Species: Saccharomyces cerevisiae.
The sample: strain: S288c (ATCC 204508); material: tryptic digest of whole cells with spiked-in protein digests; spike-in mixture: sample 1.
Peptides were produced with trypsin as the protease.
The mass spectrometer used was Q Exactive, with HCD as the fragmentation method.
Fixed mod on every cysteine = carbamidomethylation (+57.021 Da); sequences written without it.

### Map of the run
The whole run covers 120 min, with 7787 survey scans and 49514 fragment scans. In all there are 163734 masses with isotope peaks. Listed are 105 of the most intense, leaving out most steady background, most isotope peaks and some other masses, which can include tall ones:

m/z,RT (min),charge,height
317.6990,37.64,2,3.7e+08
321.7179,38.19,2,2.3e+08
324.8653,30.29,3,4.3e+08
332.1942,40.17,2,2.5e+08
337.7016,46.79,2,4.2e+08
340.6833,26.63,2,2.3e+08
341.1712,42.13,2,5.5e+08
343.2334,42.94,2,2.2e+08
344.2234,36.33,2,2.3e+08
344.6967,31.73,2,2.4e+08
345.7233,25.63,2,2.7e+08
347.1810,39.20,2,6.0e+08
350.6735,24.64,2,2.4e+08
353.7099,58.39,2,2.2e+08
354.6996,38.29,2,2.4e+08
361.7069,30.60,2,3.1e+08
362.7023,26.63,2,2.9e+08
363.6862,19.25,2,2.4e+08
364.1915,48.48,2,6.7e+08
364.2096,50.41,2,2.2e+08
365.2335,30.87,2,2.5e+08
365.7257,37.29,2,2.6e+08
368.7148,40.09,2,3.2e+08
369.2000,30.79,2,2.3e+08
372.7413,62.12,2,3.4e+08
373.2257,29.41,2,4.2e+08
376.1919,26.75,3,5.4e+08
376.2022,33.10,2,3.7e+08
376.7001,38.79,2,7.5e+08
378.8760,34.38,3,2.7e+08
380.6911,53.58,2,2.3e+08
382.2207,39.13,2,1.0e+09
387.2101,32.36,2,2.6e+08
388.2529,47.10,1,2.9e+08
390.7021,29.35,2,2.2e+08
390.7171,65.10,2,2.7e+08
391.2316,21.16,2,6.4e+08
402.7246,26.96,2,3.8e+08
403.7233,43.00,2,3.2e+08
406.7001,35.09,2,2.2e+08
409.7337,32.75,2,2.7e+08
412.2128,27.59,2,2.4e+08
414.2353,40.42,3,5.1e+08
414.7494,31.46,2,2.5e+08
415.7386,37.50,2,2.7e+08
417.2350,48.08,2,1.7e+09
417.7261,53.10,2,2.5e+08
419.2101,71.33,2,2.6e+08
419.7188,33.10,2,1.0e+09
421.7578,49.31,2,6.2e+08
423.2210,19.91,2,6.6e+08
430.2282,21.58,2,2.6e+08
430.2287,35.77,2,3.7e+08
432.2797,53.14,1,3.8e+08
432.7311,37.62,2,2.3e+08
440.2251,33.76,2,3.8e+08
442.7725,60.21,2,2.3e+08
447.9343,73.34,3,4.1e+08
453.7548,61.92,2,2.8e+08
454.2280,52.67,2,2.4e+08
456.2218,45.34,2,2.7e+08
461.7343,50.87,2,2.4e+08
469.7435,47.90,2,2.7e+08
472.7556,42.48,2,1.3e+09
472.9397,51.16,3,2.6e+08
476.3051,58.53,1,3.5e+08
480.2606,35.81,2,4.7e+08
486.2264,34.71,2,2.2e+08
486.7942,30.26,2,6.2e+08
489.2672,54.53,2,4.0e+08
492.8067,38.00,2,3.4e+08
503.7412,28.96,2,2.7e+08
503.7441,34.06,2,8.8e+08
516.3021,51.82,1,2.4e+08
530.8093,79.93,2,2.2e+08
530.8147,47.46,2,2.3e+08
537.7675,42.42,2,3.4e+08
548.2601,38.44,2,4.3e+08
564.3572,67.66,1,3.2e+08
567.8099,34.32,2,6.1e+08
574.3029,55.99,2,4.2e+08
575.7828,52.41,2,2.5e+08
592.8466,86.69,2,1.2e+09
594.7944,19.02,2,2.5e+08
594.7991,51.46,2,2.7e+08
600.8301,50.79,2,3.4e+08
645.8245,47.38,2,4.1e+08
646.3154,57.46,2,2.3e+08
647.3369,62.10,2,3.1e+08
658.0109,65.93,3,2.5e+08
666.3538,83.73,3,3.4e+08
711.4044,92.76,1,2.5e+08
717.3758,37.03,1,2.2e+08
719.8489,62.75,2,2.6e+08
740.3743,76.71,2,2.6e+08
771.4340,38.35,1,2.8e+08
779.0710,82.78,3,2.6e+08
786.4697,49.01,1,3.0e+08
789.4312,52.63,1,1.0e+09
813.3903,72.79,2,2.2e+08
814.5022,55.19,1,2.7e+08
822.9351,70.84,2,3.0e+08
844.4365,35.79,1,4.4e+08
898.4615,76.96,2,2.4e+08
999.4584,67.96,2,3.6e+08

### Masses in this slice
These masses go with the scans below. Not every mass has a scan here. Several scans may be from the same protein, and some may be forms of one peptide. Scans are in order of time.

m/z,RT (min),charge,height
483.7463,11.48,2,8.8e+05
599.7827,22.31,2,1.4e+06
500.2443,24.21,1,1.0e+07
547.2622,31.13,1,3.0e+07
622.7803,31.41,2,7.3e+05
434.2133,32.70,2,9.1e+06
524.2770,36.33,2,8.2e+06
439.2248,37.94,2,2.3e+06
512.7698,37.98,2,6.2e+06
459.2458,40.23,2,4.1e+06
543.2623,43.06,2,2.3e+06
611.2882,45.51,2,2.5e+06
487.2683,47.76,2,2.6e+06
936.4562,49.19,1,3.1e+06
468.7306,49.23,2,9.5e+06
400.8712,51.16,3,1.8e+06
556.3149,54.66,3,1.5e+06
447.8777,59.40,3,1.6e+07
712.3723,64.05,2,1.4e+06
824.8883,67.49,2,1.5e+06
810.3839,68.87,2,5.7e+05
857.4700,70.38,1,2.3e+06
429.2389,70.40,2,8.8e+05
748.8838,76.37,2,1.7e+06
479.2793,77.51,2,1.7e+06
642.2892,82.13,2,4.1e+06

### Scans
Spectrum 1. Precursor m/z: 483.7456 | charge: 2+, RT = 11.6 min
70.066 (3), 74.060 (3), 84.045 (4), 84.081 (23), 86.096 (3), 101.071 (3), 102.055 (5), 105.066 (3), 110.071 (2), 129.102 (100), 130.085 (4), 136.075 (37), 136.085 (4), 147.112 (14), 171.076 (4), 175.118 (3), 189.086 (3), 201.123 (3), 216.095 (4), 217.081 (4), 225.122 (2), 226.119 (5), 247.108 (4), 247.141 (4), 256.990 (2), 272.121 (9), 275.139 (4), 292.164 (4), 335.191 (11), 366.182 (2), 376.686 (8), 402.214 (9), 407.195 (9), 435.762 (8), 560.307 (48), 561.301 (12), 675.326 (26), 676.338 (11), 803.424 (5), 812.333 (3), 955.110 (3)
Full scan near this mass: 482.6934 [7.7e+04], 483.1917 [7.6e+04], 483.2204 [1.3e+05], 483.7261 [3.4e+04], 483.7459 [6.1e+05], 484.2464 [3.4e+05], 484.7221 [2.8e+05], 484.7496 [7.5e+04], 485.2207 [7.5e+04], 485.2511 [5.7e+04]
Peak annotations: 70.066 (imm. P) | 74.060 (imm. T) | 84.045 (imm. Q-NH3) | 84.081 (imm. K-NH3) | 101.071 (imm. Q) | 129.102 (y1-H2O) | 130.085 (y1-NH3) | 136.075 (imm. Y) | 147.112 (y1) | 171.076 (int(ST-H2O)) | 189.086 (int(ST)) | 216.095 (int(QS)) | 226.119 (int(PQ)) | 275.139 (b2-NH3) | 292.164 (b2) | 335.191 (y3) | 402.214 (y7(2+)) | 407.195 (b3) | 560.307 (y5) | 675.326 (y6) | 803.424 (y7)
Top candidate: YKDPQSTK
Est. probability: 0.99

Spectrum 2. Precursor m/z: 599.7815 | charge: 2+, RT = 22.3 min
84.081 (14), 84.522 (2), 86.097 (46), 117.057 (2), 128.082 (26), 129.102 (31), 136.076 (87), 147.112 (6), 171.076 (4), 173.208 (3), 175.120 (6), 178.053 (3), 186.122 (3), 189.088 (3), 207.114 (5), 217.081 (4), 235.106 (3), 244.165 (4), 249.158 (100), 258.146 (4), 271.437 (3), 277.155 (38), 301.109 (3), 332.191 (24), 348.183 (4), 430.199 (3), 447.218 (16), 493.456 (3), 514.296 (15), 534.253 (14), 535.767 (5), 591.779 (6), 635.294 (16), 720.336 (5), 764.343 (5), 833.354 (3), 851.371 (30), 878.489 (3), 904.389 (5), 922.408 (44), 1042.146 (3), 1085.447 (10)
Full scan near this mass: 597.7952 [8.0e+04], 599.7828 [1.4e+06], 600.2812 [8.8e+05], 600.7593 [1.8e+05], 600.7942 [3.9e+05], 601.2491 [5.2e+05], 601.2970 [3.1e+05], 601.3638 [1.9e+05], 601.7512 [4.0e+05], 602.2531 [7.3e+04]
Peak annotations: 84.081 (imm. K-NH3) | 86.097 (imm. L/I) | 129.102 (y1-H2O) | 136.076 (imm. Y) | 147.112 (y1) | 207.114 (int(YA-CO)) | 217.081 (int(SE)) | 235.106 (int(YA)) | 249.158 (a2) | 258.146 (y2-NH3) | 277.155 (b2) | 332.191 (y3) | 430.199 (y4-NH3) | 447.218 (y4) | 534.253 (y5) | 635.294 (y6) | 764.343 (y7) | 833.354 (y8-H2O) | 851.371 (y8) | 904.389 (y9-H2O) | 922.408 (y9)
Top candidate: LYASETSN[Deamidated]GQK
Est. probability: 0.99

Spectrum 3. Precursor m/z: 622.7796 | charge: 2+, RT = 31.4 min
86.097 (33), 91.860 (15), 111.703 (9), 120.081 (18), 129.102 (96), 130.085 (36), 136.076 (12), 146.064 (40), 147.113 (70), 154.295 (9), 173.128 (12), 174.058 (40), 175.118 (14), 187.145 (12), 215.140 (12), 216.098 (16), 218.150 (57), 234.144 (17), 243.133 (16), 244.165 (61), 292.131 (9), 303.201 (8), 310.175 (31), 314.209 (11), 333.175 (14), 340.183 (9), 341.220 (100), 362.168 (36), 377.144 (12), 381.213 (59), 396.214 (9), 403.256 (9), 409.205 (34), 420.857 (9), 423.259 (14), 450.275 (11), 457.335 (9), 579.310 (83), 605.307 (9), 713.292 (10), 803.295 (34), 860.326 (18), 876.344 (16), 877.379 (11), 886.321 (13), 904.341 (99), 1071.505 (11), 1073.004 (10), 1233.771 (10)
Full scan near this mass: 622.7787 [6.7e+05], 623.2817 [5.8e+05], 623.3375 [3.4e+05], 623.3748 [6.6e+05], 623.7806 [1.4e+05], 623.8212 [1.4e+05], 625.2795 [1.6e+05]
Peak annotations: 129.102 (y1-H2O) | 130.085 (y1-NH3) | 146.064 (a1) | 147.113 (y1) | 174.058 (b1) | 244.165 (y2) | 341.220 (y3) | 803.295 (b6) | 876.344 (a7) | 886.321 (b7-H2O) | 904.341 (b7) | 1071.505 (y9)
Top candidate: [Acetyl]-MNDDRETPPK
Est. probability: 0.98

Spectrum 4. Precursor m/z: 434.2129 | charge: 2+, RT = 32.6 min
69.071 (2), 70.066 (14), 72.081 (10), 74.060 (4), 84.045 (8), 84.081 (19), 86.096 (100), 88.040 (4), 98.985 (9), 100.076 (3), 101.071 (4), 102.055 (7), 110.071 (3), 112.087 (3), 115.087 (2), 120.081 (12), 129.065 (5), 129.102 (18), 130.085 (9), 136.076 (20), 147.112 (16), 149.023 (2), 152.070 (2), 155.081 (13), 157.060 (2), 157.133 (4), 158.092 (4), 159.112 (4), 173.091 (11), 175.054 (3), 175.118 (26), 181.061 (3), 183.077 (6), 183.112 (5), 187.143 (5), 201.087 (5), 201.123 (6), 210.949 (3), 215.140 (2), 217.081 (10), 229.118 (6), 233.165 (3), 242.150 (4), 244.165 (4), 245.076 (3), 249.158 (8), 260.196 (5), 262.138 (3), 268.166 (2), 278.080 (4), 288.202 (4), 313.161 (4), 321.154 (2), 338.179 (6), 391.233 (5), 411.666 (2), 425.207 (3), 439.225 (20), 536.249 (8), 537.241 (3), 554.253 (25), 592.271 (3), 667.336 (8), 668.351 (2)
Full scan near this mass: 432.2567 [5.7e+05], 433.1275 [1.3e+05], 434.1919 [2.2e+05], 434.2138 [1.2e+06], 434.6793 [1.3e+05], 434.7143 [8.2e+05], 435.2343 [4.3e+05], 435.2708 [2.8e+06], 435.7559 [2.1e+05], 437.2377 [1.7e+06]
Peak annotations: 74.060 (imm. T) | 84.045 (imm. E-H2O) | 86.096 (imm. L/I) | 88.040 (imm. D) | 102.055 (a1) | 112.087 (imm. R-NH3) | 136.076 (imm. Y) | 158.092 (y1-NH3) | 173.091 (a2) | 175.118 (y1) | 183.077 (b2-H2O) | 201.087 (b2) | 201.123 (int(LD-CO)) | 217.081 (int(DT)) | 229.118 (int(LD)) | 321.154 (y2-NH3) | 338.179 (y2) | 425.207 (prec-H2O(2+)) | 439.225 (y3) | 554.253 (y4) | 667.336 (y5)
Top candidate: EALDTYR
Est. probability: 0.99

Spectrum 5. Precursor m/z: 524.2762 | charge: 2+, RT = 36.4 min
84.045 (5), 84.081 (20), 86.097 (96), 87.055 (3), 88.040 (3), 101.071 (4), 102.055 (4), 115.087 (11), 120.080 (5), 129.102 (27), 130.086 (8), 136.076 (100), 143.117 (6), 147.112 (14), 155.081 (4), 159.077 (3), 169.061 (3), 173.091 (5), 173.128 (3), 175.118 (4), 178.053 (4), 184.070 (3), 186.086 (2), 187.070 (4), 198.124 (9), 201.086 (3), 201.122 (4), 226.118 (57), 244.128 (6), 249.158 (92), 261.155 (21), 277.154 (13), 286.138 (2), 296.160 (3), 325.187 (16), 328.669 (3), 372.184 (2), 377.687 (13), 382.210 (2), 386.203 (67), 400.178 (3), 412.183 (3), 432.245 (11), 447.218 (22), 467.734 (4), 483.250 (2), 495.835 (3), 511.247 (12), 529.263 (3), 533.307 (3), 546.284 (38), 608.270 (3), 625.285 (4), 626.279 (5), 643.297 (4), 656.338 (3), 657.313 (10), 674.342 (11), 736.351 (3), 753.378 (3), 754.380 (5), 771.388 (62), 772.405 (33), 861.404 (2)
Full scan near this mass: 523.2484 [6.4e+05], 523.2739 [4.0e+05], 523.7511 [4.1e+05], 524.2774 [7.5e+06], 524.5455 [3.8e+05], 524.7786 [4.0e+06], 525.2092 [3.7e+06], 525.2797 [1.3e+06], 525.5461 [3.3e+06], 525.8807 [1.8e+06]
Peak annotations: 84.045 (imm. E-H2O) | 84.081 (imm. K-NH3) | 86.097 (imm. L/I) | 87.055 (imm. N) | 101.071 (imm. Q) | 102.055 (imm. E) | 129.102 (y1-H2O) | 130.086 (y1-NH3) | 136.076 (imm. Y) | 147.112 (y1) | 159.077 (int(GE-CO)) | 169.061 (int(GE-H2O)) | 187.070 (int(GE)) | 198.124 (int(PQ-CO)) | 226.118 (int(PQ)) | 244.128 (y2-NH3) | 249.158 (a2) | 261.155 (y2) | 277.154 (b2) | 286.138 (int(VGE)) | 325.187 (int(PQV)) | 328.669 (y6-H2O(2+)) | 372.184 (y3-H2O) | 377.687 (y7-NH3(2+)) | 382.210 (int(PQVG)) | 386.203 (y7(2+)) | 447.218 (y4) | 467.734 (y8(2+)) | 511.247 (int(PQVGE)) | 529.263 (y5-NH3) | 546.284 (y5) | 656.338 (y6-H2O) | 657.313 (y6-NH3) | 674.342 (y6) | 753.378 (y7-H2O) | 771.388 (y7)
Top candidate: IYPQVGENK
Est. probability: 0.99

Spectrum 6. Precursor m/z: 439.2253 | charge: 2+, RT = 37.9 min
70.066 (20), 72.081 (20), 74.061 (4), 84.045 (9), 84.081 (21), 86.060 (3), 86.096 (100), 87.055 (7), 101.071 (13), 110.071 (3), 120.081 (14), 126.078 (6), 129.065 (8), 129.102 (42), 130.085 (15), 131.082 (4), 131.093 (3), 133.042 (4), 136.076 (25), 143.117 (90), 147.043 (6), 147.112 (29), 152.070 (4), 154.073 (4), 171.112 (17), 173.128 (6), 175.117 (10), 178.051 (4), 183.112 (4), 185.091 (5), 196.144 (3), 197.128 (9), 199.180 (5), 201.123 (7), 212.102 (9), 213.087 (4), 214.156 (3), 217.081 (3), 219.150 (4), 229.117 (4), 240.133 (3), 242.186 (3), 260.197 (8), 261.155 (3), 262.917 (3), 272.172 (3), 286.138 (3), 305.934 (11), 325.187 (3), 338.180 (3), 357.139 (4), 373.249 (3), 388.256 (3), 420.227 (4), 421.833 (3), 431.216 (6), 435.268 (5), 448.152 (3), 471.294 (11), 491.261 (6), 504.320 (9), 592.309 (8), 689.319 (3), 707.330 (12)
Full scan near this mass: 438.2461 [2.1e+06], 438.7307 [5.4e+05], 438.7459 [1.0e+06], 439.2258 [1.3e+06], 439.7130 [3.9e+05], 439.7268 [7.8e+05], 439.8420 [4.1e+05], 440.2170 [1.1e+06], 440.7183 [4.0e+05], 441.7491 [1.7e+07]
Peak annotations: 74.061 (imm. T) | 84.081 (imm. K-NH3) | 86.096 (imm. L/I) | 129.102 (y1-H2O) | 130.085 (y1-NH3) | 133.042 (imm. C(cam)) | 143.117 (a2) | 147.112 (y1) | 171.112 (b2) | 201.123 (int(LD-CO)) | 217.081 (int(DT)) | 229.117 (int(LD)) | 242.186 (y2-H2O) | 260.197 (y2) | 286.138 (b3) | 420.227 (y3) | 491.261 (y4) | 592.309 (y5) | 689.319 (y6-H2O) | 707.330 (y6)
Top candidate: GLDTACIK
Est. probability: 0.99

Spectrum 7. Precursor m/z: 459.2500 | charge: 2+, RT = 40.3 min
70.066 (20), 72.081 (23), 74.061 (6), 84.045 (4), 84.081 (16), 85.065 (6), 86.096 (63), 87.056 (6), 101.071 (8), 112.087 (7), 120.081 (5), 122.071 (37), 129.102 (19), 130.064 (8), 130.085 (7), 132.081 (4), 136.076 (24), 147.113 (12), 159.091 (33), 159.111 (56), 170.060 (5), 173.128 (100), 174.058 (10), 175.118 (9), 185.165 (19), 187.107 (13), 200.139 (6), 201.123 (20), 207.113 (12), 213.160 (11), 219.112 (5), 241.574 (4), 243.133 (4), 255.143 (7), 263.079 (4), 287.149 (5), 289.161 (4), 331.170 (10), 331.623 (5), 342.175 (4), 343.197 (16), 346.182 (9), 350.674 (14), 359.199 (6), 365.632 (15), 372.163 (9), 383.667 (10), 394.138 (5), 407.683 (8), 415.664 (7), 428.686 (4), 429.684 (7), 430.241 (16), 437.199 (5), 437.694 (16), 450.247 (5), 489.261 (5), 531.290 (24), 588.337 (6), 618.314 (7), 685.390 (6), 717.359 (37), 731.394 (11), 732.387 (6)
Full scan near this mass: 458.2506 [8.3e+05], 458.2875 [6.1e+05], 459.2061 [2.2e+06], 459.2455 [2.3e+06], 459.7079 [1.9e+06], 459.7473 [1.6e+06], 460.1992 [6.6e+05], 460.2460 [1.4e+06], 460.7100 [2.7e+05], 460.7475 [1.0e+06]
Peak annotations: 72.081 (imm. V) | 84.045 (imm. E-H2O) | 84.081 (imm. K-NH3) | 86.096 (imm. L/I) | 87.056 (imm. N) | 129.102 (y1-H2O) | 130.085 (y1-NH3) | 147.113 (y1) | 159.111 (a2) | 187.107 (b2) | 450.247 (prec-H2O(2+)) | 489.261 (y4) | 618.314 (y5) | 731.394 (y6)
Top candidate: SVIEDNIK
Est. probability: 0.98

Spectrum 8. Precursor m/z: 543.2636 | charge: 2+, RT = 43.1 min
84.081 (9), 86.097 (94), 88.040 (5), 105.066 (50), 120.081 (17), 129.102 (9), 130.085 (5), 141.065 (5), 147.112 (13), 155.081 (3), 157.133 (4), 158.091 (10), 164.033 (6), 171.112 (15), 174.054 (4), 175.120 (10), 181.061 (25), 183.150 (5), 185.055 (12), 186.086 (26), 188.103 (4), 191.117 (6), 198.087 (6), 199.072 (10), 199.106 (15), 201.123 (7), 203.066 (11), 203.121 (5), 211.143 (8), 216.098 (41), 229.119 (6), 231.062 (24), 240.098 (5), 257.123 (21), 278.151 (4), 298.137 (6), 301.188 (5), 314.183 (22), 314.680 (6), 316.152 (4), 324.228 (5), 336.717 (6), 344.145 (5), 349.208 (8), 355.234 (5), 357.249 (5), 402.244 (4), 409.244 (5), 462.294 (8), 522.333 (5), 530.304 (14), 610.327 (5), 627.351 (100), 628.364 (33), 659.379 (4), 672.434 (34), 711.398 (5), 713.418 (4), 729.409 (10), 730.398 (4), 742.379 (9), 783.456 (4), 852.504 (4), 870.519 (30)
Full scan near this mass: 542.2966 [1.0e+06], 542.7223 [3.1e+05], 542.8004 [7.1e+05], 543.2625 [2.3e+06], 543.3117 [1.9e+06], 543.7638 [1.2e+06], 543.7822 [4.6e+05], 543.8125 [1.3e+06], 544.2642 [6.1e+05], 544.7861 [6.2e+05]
Peak annotations: 86.097 (imm. L/I) | 88.040 (a1) | 158.091 (y1-NH3) | 175.120 (y1) | 203.066 (a2) | 231.062 (b2) | 314.183 (y6(2+)) | 316.152 (a3) | 344.145 (b3) | 402.244 (y3) | 530.304 (y5) | 610.327 (y6-NH3) | 627.351 (y6) | 742.379 (y7)
Top candidate: DDIDPGAINR
Est. probability: 0.99

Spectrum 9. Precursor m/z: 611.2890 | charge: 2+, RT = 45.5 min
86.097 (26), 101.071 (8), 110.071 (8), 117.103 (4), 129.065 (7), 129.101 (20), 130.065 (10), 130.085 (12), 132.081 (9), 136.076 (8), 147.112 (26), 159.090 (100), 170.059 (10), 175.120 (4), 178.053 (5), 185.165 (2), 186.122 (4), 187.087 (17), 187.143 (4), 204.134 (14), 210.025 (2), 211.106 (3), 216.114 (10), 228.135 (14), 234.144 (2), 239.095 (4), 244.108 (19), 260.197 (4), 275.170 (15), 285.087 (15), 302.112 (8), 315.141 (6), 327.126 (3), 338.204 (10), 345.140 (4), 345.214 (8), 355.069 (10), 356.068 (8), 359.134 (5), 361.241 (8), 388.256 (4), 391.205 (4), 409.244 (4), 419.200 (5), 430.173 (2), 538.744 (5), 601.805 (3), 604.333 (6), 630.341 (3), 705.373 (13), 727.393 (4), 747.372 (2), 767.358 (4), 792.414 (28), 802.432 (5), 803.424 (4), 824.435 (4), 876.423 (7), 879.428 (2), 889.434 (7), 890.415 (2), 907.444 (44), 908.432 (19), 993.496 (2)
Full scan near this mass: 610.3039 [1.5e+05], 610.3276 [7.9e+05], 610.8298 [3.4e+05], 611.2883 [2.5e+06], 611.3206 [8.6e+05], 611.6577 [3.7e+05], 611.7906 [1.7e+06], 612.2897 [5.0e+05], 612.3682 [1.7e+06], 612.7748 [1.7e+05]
Peak annotations: 86.097 (imm. L/I) | 101.071 (a2) | 129.065 (b2) | 129.101 (y1-H2O) | 130.085 (y1-NH3) | 147.112 (y1) | 159.090 (imm. W) | 216.114 (int(GW-CO)) | 244.108 (int(GW)) | 260.197 (y2) | 302.112 (int(WD)) | 315.141 (b3) | 345.140 (int(TNE)) | 359.134 (int(GWD)) | 361.241 (y3) | 430.173 (b4) | 538.744 (y9-NH3(2+)) | 604.333 (y5) | 705.373 (y6) | 792.414 (y7) | 889.434 (y8-H2O) | 890.415 (y8-NH3) | 907.444 (y8)
Top candidate: AGWDSTNETIK
Est. probability: 0.99

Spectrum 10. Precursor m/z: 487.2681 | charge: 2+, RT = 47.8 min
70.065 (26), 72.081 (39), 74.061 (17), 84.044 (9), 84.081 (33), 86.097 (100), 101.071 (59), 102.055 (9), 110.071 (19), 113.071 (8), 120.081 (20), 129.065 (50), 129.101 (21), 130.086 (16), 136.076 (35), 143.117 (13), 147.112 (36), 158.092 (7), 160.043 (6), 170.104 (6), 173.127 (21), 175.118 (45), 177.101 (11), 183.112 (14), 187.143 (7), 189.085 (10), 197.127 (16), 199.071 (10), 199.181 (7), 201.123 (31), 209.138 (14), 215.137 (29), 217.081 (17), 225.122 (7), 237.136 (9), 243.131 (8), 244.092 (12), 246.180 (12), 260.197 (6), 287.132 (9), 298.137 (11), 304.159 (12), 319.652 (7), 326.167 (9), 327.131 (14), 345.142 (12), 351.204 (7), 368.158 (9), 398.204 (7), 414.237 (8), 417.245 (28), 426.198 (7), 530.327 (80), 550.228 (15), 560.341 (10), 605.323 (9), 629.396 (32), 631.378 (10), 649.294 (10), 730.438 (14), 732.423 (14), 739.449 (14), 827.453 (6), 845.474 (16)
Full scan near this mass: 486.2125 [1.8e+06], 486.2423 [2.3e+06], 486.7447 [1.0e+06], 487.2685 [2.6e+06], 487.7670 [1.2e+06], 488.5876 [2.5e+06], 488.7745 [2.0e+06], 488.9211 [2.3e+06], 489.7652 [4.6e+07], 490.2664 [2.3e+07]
Peak annotations: 72.081 (imm. V) | 74.061 (imm. T) | 84.044 (imm. E-H2O) | 86.097 (imm. L/I) | 101.071 (a2) | 102.055 (imm. E) | 129.065 (b2) | 158.092 (y1-NH3) | 173.127 (int(TV-CO)) | 175.118 (y1) | 183.112 (int(TV-H2O)) | 189.085 (int(DT-CO)) | 199.071 (int(DT-H2O)) | 201.123 (int(TV)) | 215.137 (int(LE-CO)) | 217.081 (int(DT)) | 225.122 (int(LE-H2O)) | 243.131 (int(LE)) | 244.092 (b3) | 287.132 (y2-NH3) | 304.159 (y2) | 327.131 (b4-H2O) | 345.142 (b4) | 414.237 (y7-H2O(2+)) | 417.245 (y3) | 426.198 (b5-H2O) | 530.327 (y4) | 629.396 (y5) | 730.438 (y6) | 827.453 (y7-H2O) | 845.474 (y7)
Top candidate: GADTVILER
Est. probability: 0.99

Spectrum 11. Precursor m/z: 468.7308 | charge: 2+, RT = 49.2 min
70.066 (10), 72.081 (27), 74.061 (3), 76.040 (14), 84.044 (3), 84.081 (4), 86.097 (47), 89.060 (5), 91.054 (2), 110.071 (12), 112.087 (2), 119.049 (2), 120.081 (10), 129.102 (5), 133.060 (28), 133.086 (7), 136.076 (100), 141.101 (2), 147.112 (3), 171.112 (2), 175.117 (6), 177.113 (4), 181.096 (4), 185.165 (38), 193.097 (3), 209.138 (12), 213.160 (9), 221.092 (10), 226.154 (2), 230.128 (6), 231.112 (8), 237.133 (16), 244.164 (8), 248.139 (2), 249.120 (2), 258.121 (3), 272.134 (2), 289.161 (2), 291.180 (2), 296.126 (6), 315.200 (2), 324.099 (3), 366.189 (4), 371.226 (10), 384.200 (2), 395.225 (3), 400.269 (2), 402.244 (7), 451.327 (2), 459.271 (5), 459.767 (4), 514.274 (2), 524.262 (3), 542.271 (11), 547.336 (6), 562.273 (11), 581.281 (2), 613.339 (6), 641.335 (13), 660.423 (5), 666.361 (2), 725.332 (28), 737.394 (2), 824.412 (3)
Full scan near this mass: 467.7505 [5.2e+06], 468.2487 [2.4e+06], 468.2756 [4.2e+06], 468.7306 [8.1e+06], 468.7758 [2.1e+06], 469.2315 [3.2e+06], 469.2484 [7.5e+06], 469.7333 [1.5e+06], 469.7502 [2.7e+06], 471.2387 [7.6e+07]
Peak annotations: 72.081 (imm. V) | 74.061 (imm. T) | 76.040 (y1) | 110.071 (imm. H) | 120.081 (imm. F) | 133.060 (y2) | 136.076 (imm. Y) | 193.097 (int(YG-CO)) | 209.138 (a2) | 221.092 (int(YG)) | 231.112 (int(FT-H2O)) | 237.133 (b2) | 249.120 (int(FT)) | 296.126 (y3) | 366.189 (b3-H2O) | 384.200 (b3) | 514.274 (a5) | 524.262 (b5-H2O) | 542.271 (b5) | 613.339 (a6) | 641.335 (b6)
Top candidate: HVFTGVYGG
Est. probability: 0.99

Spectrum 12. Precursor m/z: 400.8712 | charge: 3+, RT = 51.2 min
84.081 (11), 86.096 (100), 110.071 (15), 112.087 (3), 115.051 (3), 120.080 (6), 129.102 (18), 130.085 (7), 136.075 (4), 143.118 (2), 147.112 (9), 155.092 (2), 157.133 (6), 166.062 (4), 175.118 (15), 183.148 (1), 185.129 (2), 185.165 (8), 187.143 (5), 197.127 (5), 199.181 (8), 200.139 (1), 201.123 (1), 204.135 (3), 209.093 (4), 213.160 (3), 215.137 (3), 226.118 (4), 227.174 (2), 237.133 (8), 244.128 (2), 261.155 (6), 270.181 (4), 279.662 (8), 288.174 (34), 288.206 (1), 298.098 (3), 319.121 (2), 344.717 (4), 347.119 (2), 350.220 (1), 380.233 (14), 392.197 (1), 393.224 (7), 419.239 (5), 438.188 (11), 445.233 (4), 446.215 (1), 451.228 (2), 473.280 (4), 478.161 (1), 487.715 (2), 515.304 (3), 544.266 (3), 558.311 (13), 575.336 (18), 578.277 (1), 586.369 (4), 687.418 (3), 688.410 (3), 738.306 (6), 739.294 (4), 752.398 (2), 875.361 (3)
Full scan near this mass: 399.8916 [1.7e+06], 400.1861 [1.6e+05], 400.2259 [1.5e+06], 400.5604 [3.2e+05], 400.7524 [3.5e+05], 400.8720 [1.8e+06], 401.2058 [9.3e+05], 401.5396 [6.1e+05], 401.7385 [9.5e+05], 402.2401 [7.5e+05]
Peak annotations: 84.081 (imm. K-NH3) | 86.096 (imm. L/I) | 110.071 (imm. H) | 129.102 (y1-H2O) | 130.085 (y1-NH3) | 147.112 (y1) | 199.181 (a2) | 227.174 (b2) | 244.128 (y2-NH3) | 261.155 (y2) | 350.220 (int(IVH)) | 392.197 (y3) | 438.188 (y6(2+)) | 487.715 (y7(2+)) | 544.266 (y8(2+)) | 578.277 (y4) | 738.306 (y5) | 875.361 (y6)
Top candidate: IIVHCWMNK
Est. probability: 0.99

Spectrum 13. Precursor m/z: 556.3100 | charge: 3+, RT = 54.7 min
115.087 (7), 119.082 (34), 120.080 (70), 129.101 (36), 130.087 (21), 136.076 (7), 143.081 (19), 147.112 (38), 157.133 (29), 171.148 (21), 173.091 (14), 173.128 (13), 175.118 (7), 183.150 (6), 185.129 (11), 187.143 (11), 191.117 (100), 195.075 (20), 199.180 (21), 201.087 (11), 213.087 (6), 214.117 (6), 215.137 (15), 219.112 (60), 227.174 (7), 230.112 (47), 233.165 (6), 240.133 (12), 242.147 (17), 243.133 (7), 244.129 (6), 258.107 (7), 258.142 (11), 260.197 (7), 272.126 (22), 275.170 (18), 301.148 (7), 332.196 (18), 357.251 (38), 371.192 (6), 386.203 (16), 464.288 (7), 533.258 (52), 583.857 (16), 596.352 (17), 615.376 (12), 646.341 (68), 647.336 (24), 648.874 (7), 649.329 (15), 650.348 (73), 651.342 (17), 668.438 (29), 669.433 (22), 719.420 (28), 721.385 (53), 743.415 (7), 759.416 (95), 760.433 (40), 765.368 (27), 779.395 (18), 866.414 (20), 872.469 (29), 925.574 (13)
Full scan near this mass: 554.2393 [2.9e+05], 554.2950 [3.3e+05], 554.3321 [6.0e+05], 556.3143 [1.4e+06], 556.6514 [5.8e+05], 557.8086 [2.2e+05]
Peak annotations: 129.101 (y1-H2O) | 130.087 (y1-NH3) | 147.112 (y1) | 213.087 (b2-NH3) | 230.112 (b2) | 260.197 (y2) | 301.148 (b3) | 357.251 (y3) | 583.857 (y10(2+)) | 647.336 (b12-NH3(2+)) | 668.438 (y6) | 719.420 (y13(2+)) | 925.574 (y8)
Top candidate: TQAAELQEKPLTPLK
Est. probability: 0.90

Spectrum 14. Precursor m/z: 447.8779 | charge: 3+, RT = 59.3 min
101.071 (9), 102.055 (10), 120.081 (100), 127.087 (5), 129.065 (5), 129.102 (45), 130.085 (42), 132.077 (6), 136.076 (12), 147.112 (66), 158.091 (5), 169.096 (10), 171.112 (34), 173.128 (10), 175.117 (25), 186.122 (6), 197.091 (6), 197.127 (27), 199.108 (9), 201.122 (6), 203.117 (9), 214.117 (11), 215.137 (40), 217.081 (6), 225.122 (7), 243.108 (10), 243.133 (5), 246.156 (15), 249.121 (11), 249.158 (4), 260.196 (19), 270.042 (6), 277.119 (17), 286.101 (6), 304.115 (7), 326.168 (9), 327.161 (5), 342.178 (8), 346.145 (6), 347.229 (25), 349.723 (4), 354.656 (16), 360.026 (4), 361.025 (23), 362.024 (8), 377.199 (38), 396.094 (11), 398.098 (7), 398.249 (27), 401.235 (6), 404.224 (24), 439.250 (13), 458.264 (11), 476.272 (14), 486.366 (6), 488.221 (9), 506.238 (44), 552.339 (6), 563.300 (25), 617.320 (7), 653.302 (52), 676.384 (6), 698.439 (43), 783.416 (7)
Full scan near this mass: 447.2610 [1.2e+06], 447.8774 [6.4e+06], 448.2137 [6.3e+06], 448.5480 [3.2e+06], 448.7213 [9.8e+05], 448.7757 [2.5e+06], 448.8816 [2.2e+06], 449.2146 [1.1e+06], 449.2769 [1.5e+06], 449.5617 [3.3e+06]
Peak annotations: no ion series assigned
Top candidate: unknown

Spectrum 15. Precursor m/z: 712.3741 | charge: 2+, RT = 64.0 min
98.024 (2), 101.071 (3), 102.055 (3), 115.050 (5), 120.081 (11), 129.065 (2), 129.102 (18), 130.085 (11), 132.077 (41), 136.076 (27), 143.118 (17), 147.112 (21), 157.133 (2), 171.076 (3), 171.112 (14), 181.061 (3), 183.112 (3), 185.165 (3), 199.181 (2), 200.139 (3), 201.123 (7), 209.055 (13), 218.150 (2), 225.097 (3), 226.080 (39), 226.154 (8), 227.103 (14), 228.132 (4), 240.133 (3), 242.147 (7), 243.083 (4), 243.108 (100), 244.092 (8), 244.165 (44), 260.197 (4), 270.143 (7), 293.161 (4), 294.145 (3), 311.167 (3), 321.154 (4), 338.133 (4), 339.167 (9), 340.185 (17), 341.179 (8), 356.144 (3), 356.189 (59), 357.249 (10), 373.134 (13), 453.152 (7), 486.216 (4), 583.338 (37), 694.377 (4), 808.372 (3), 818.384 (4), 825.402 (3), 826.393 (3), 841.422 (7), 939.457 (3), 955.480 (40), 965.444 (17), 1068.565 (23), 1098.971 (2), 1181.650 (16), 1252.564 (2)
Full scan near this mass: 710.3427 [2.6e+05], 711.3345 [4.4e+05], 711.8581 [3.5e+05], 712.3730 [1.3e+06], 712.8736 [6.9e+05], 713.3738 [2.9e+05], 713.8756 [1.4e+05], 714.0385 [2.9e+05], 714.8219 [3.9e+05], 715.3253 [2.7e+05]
Peak annotations: 101.071 (imm. Q) | 102.055 (imm. E) | 129.102 (y1-H2O) | 130.085 (y1-NH3) | 147.112 (y1) | 200.139 (int(IN-CO)) | 225.097 (b2-H2O) | 226.080 (b2-NH3) | 226.154 (y2-H2O) | 227.103 (int(EP)) | 228.132 (int(IN)) | 242.147 (int(QL)) | 243.108 (b2) | 244.092 (int(NE)) | 244.165 (y2) | 338.133 (int(EEP-H2O)) | 339.167 (b3-NH3) | 340.185 (int(PEL)) | 356.144 (int(EEP)) | 356.189 (b3) | 357.249 (y3) | 373.134 (int(NEE)) | 486.216 (int(INEE)) | 583.338 (y5) | 694.377 (y6-H2O) | 841.422 (y7) | 955.480 (y8) | 1068.565 (y9) | 1181.650 (y10)
Top candidate: NQLINEEPELPK
Est. probability: 0.99

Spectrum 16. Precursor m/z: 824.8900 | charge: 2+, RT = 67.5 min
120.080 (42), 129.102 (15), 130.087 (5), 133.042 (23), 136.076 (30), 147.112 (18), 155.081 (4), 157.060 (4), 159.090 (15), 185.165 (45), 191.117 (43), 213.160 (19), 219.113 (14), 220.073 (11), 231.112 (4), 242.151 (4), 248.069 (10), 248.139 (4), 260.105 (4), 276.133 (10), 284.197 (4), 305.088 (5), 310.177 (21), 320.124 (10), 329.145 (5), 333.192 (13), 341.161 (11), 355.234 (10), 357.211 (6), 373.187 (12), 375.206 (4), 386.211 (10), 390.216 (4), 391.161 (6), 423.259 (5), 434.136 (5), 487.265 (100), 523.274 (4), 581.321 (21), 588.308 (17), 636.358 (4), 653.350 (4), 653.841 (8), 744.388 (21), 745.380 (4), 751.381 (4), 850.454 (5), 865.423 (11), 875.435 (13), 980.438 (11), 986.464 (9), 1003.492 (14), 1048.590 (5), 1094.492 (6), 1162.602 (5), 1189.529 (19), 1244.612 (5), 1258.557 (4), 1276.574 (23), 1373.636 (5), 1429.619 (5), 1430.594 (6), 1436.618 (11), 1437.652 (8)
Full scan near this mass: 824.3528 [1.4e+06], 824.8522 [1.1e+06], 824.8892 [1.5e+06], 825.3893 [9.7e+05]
Peak annotations: 129.102 (y1-H2O) | 130.087 (y1-NH3) | 133.042 (imm. C(cam)) | 136.076 (imm. Y) | 147.112 (y1) | 185.165 (a2) | 213.160 (b2) | 305.088 (int(CSG)) | 310.177 (y2) | 373.187 (b3) | 423.259 (y3) | 434.136 (int(CSGE)) | 581.321 (y5) | 744.388 (y6) | 875.435 (y7) | 986.464 (y8-NH3) | 1003.492 (y8) | 1258.557 (y11-H2O) | 1276.574 (y11) | 1436.618 (y12)
Top candidate: LVCSGEQMYSAIYK
Est. probability: 0.99

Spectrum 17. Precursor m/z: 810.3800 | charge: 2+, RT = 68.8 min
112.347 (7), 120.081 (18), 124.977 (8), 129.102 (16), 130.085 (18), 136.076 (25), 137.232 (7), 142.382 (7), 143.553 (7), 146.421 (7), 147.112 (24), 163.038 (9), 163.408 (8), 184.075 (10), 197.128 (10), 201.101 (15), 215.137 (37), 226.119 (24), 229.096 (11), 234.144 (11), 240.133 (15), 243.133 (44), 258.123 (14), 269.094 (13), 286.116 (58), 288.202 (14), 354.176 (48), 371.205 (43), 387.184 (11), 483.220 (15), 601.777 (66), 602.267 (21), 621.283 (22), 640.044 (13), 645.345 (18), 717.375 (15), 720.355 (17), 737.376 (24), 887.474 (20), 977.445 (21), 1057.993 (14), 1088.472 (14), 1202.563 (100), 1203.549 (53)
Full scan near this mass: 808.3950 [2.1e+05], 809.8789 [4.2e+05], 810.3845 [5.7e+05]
Peak annotations: no ion series assigned
Top candidate: unknown

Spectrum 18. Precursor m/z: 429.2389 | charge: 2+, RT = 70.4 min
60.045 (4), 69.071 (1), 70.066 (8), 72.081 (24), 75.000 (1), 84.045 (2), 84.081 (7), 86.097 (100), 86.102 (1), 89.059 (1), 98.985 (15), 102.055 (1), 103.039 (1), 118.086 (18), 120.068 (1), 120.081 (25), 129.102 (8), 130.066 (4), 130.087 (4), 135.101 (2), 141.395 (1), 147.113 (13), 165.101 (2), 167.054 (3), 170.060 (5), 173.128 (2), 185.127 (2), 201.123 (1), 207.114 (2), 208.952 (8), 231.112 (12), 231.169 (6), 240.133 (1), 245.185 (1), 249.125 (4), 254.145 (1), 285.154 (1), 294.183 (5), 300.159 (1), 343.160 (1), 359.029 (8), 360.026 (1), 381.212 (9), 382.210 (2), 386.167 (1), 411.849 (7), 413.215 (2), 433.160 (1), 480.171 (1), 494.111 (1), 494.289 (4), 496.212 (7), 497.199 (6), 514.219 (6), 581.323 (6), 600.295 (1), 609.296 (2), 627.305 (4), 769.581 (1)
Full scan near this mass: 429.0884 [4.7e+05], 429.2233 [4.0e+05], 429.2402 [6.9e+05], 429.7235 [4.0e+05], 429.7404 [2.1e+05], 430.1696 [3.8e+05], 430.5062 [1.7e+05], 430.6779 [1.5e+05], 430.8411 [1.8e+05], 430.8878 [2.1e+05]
Peak annotations: 72.081 (imm. V) | 84.045 (imm. Q-NH3) | 86.097 (imm. L/I) | 118.086 (y1) | 231.169 (y2) | 285.154 (b3) | 343.160 (int(NDI)) | 386.167 (int(GVND)) | 496.212 (b5-H2O) | 497.199 (b5-NH3) | 514.219 (b5) | 609.296 (b6-H2O) | 627.305 (b6)
Top candidate: QGVNDIIV
Est. probability: 0.90

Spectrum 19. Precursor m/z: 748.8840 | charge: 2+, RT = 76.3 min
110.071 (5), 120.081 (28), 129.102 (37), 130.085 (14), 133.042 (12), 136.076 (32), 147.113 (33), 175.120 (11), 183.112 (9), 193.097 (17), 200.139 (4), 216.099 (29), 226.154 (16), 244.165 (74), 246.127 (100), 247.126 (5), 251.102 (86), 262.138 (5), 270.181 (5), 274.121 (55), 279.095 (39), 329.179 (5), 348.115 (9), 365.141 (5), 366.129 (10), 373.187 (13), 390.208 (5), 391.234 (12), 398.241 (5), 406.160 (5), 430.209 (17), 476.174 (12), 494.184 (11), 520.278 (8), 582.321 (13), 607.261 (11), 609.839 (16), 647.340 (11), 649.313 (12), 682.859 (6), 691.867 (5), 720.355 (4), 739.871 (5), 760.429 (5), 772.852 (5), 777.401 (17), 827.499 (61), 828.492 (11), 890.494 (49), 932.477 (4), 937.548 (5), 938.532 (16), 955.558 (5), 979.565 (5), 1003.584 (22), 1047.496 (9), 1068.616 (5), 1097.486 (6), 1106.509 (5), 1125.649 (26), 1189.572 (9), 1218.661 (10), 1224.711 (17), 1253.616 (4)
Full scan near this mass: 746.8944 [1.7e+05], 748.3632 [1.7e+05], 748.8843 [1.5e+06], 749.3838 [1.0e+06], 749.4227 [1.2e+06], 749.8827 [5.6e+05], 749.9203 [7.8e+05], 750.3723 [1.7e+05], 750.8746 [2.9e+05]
Peak annotations: 120.081 (imm. F) | 129.102 (y1-H2O) | 130.085 (y1-NH3) | 136.076 (imm. Y) | 147.113 (y1) | 216.099 (int(SQ)) | 226.154 (y2-H2O) | 244.165 (y2) | 251.102 (a2) | 279.095 (b2) | 329.179 (int(SQI)) | 348.115 (b3-H2O) | 366.129 (b3) | 391.234 (y3) | 406.160 (int(EEF)) | 476.174 (b4-H2O) | 494.184 (b4) | 520.278 (y4) | 607.261 (b5) | 609.839 (y10(2+)) | 649.313 (y5) | 682.859 (y11-NH3(2+)) | 720.355 (b6) | 739.871 (prec-H2O(2+)) | 777.401 (y6) | 890.494 (y7) | 1003.584 (y8) | 1218.661 (y10) | 1253.616 (b10)
Top candidate: DYSQILKEEFPK
Est. probability: 0.99
Likely also present: CIVGLQPNGTIVVK, 2+, precursor 749.43. Ions: 274.121 (b2) | 373.187 (b3) | 430.209 (b4) | 827.499 (y8) | 955.558 (y9)

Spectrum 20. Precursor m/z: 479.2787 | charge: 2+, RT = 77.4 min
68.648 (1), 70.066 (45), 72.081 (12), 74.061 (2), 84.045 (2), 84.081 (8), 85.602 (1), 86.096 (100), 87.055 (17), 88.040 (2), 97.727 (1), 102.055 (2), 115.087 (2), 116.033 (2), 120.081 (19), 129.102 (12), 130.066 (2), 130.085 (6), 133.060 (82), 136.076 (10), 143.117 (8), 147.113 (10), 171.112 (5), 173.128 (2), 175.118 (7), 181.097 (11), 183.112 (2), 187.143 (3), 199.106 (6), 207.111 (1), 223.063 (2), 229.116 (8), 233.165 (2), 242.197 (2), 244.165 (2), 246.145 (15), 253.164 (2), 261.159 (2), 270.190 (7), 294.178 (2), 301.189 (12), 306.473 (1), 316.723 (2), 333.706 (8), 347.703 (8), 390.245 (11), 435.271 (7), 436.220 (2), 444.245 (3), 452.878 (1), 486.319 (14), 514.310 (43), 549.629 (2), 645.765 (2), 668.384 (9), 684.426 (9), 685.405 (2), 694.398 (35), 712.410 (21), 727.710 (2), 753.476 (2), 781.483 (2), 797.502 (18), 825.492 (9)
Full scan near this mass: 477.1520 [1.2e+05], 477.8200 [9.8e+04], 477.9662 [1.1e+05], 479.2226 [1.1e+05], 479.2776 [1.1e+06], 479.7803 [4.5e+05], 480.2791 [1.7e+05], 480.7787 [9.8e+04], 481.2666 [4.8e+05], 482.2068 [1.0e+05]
Peak annotations: 70.066 (imm. P) | 74.061 (imm. T) | 86.096 (imm. L/I) | 87.055 (imm. N) | 116.033 (y1-NH3) | 120.081 (imm. F) | 133.060 (y1) | 171.112 (int(PT-CO)) | 181.097 (int(PT-H2O)) | 199.106 (int(PT)) | 229.116 (y2-NH3) | 242.197 (a2) | 246.145 (y2) | 253.164 (b2-NH3) | 270.190 (b2) | 347.703 (b6-H2O(2+)) | 444.245 (y4) | 486.319 (a4) | 514.310 (b4) | 694.398 (b6-H2O) | 712.410 (b6) | 797.502 (a7) | 825.492 (b7)
Top candidate: RLPFPTLN
Est. probability: 0.95

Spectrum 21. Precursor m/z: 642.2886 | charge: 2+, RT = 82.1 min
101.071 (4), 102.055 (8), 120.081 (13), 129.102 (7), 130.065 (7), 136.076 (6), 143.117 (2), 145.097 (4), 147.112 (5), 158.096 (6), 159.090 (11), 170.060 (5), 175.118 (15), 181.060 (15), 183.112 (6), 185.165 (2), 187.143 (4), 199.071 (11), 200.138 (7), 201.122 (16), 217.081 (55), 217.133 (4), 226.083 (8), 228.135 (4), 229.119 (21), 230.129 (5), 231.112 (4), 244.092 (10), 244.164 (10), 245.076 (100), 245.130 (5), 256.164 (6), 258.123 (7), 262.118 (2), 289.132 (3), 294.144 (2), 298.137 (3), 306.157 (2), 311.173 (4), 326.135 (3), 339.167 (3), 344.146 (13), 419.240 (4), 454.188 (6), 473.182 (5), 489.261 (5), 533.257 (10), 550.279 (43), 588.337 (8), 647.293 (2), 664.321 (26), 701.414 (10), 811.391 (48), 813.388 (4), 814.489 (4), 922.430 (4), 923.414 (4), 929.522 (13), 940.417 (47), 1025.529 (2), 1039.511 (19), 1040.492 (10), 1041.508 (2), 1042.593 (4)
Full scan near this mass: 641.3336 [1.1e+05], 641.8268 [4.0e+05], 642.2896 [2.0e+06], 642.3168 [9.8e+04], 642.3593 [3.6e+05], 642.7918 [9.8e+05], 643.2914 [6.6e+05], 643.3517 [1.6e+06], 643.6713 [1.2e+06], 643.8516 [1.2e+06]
Peak annotations: 102.055 (imm. E) | 120.081 (imm. F) | 175.118 (y1) | 201.122 (int(EV-CO)) | 217.081 (a2) | 229.119 (int(EV)) | 245.076 (b2) | 262.118 (int(FN)) | 289.132 (y2-NH3) | 306.157 (y2) | 326.135 (b3-H2O) | 344.146 (b3) | 473.182 (b4) | 533.257 (y4-NH3) | 550.279 (y4) | 647.293 (y5-NH3) | 664.321 (y5) | 811.391 (y6) | 922.430 (y7-H2O) | 923.414 (y7-NH3) | 940.417 (y7) | 1039.511 (y8)
Top candidate: DEVEFNPFMR
Est. probability: 0.99

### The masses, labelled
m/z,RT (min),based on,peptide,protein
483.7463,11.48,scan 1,YKDPQSTK,LSP1
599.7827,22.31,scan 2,LYASETSN[Deamidated]GQK,UBC1
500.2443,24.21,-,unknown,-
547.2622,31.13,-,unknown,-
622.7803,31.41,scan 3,[Acetyl]-MNDDRETPPK,DRS2
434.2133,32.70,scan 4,EALDTYR,MRT4
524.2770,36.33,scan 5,IYPQVGENK,GLO2
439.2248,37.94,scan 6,GLDTACIK,PPN2
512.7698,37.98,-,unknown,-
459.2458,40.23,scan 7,SVIEDNIK,YJR142W
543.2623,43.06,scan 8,DDIDPGAINR,DNF1
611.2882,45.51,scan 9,AGWDSTNETIK,ECM1
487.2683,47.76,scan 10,GADTVILER,DRS2
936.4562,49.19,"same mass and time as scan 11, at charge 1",HVFTGVYGG,ASP1
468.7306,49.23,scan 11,HVFTGVYGG,ASP1
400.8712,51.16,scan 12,IIVHCWMNK,CDC73
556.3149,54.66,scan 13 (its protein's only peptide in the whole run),TQAAELQEKPLTPLK,SNF6 (rests on one peptide)
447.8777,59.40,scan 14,unknown,-
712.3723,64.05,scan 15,NQLINEEPELPK,YAP1
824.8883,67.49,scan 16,LVCSGEQMYSAIYK,CGI121
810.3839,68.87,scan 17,unknown,-
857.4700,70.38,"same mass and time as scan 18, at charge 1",QGVNDIIV,ARD1
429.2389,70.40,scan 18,QGVNDIIV,ARD1
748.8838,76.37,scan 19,DYSQILKEEFPK,RPN5
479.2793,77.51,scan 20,RLPFPTLN,YJR142W
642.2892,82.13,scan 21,DEVEFNPFMR,GLO2

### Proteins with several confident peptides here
- Scans 3 and 10: 2 peptides of Phospholipid-transporting ATPase DRS2 (DRS2, P39524). These scans cover residues 1-10 and 722-730 of its 1355 residues.
- Scans 5 and 21: 2 peptides of Hydroxyacylglutathione hydrolase, cytoplasmic isozyme (GLO2, Q05584). These scans cover residues 201-209 and 232-241 of its 274 residues.
- Scans 7 and 20: 2 peptides of Uncharacterized protein YJR142W (YJR142W, P47173). These scans cover residues 221-228 and 335-342 of its 342 residues.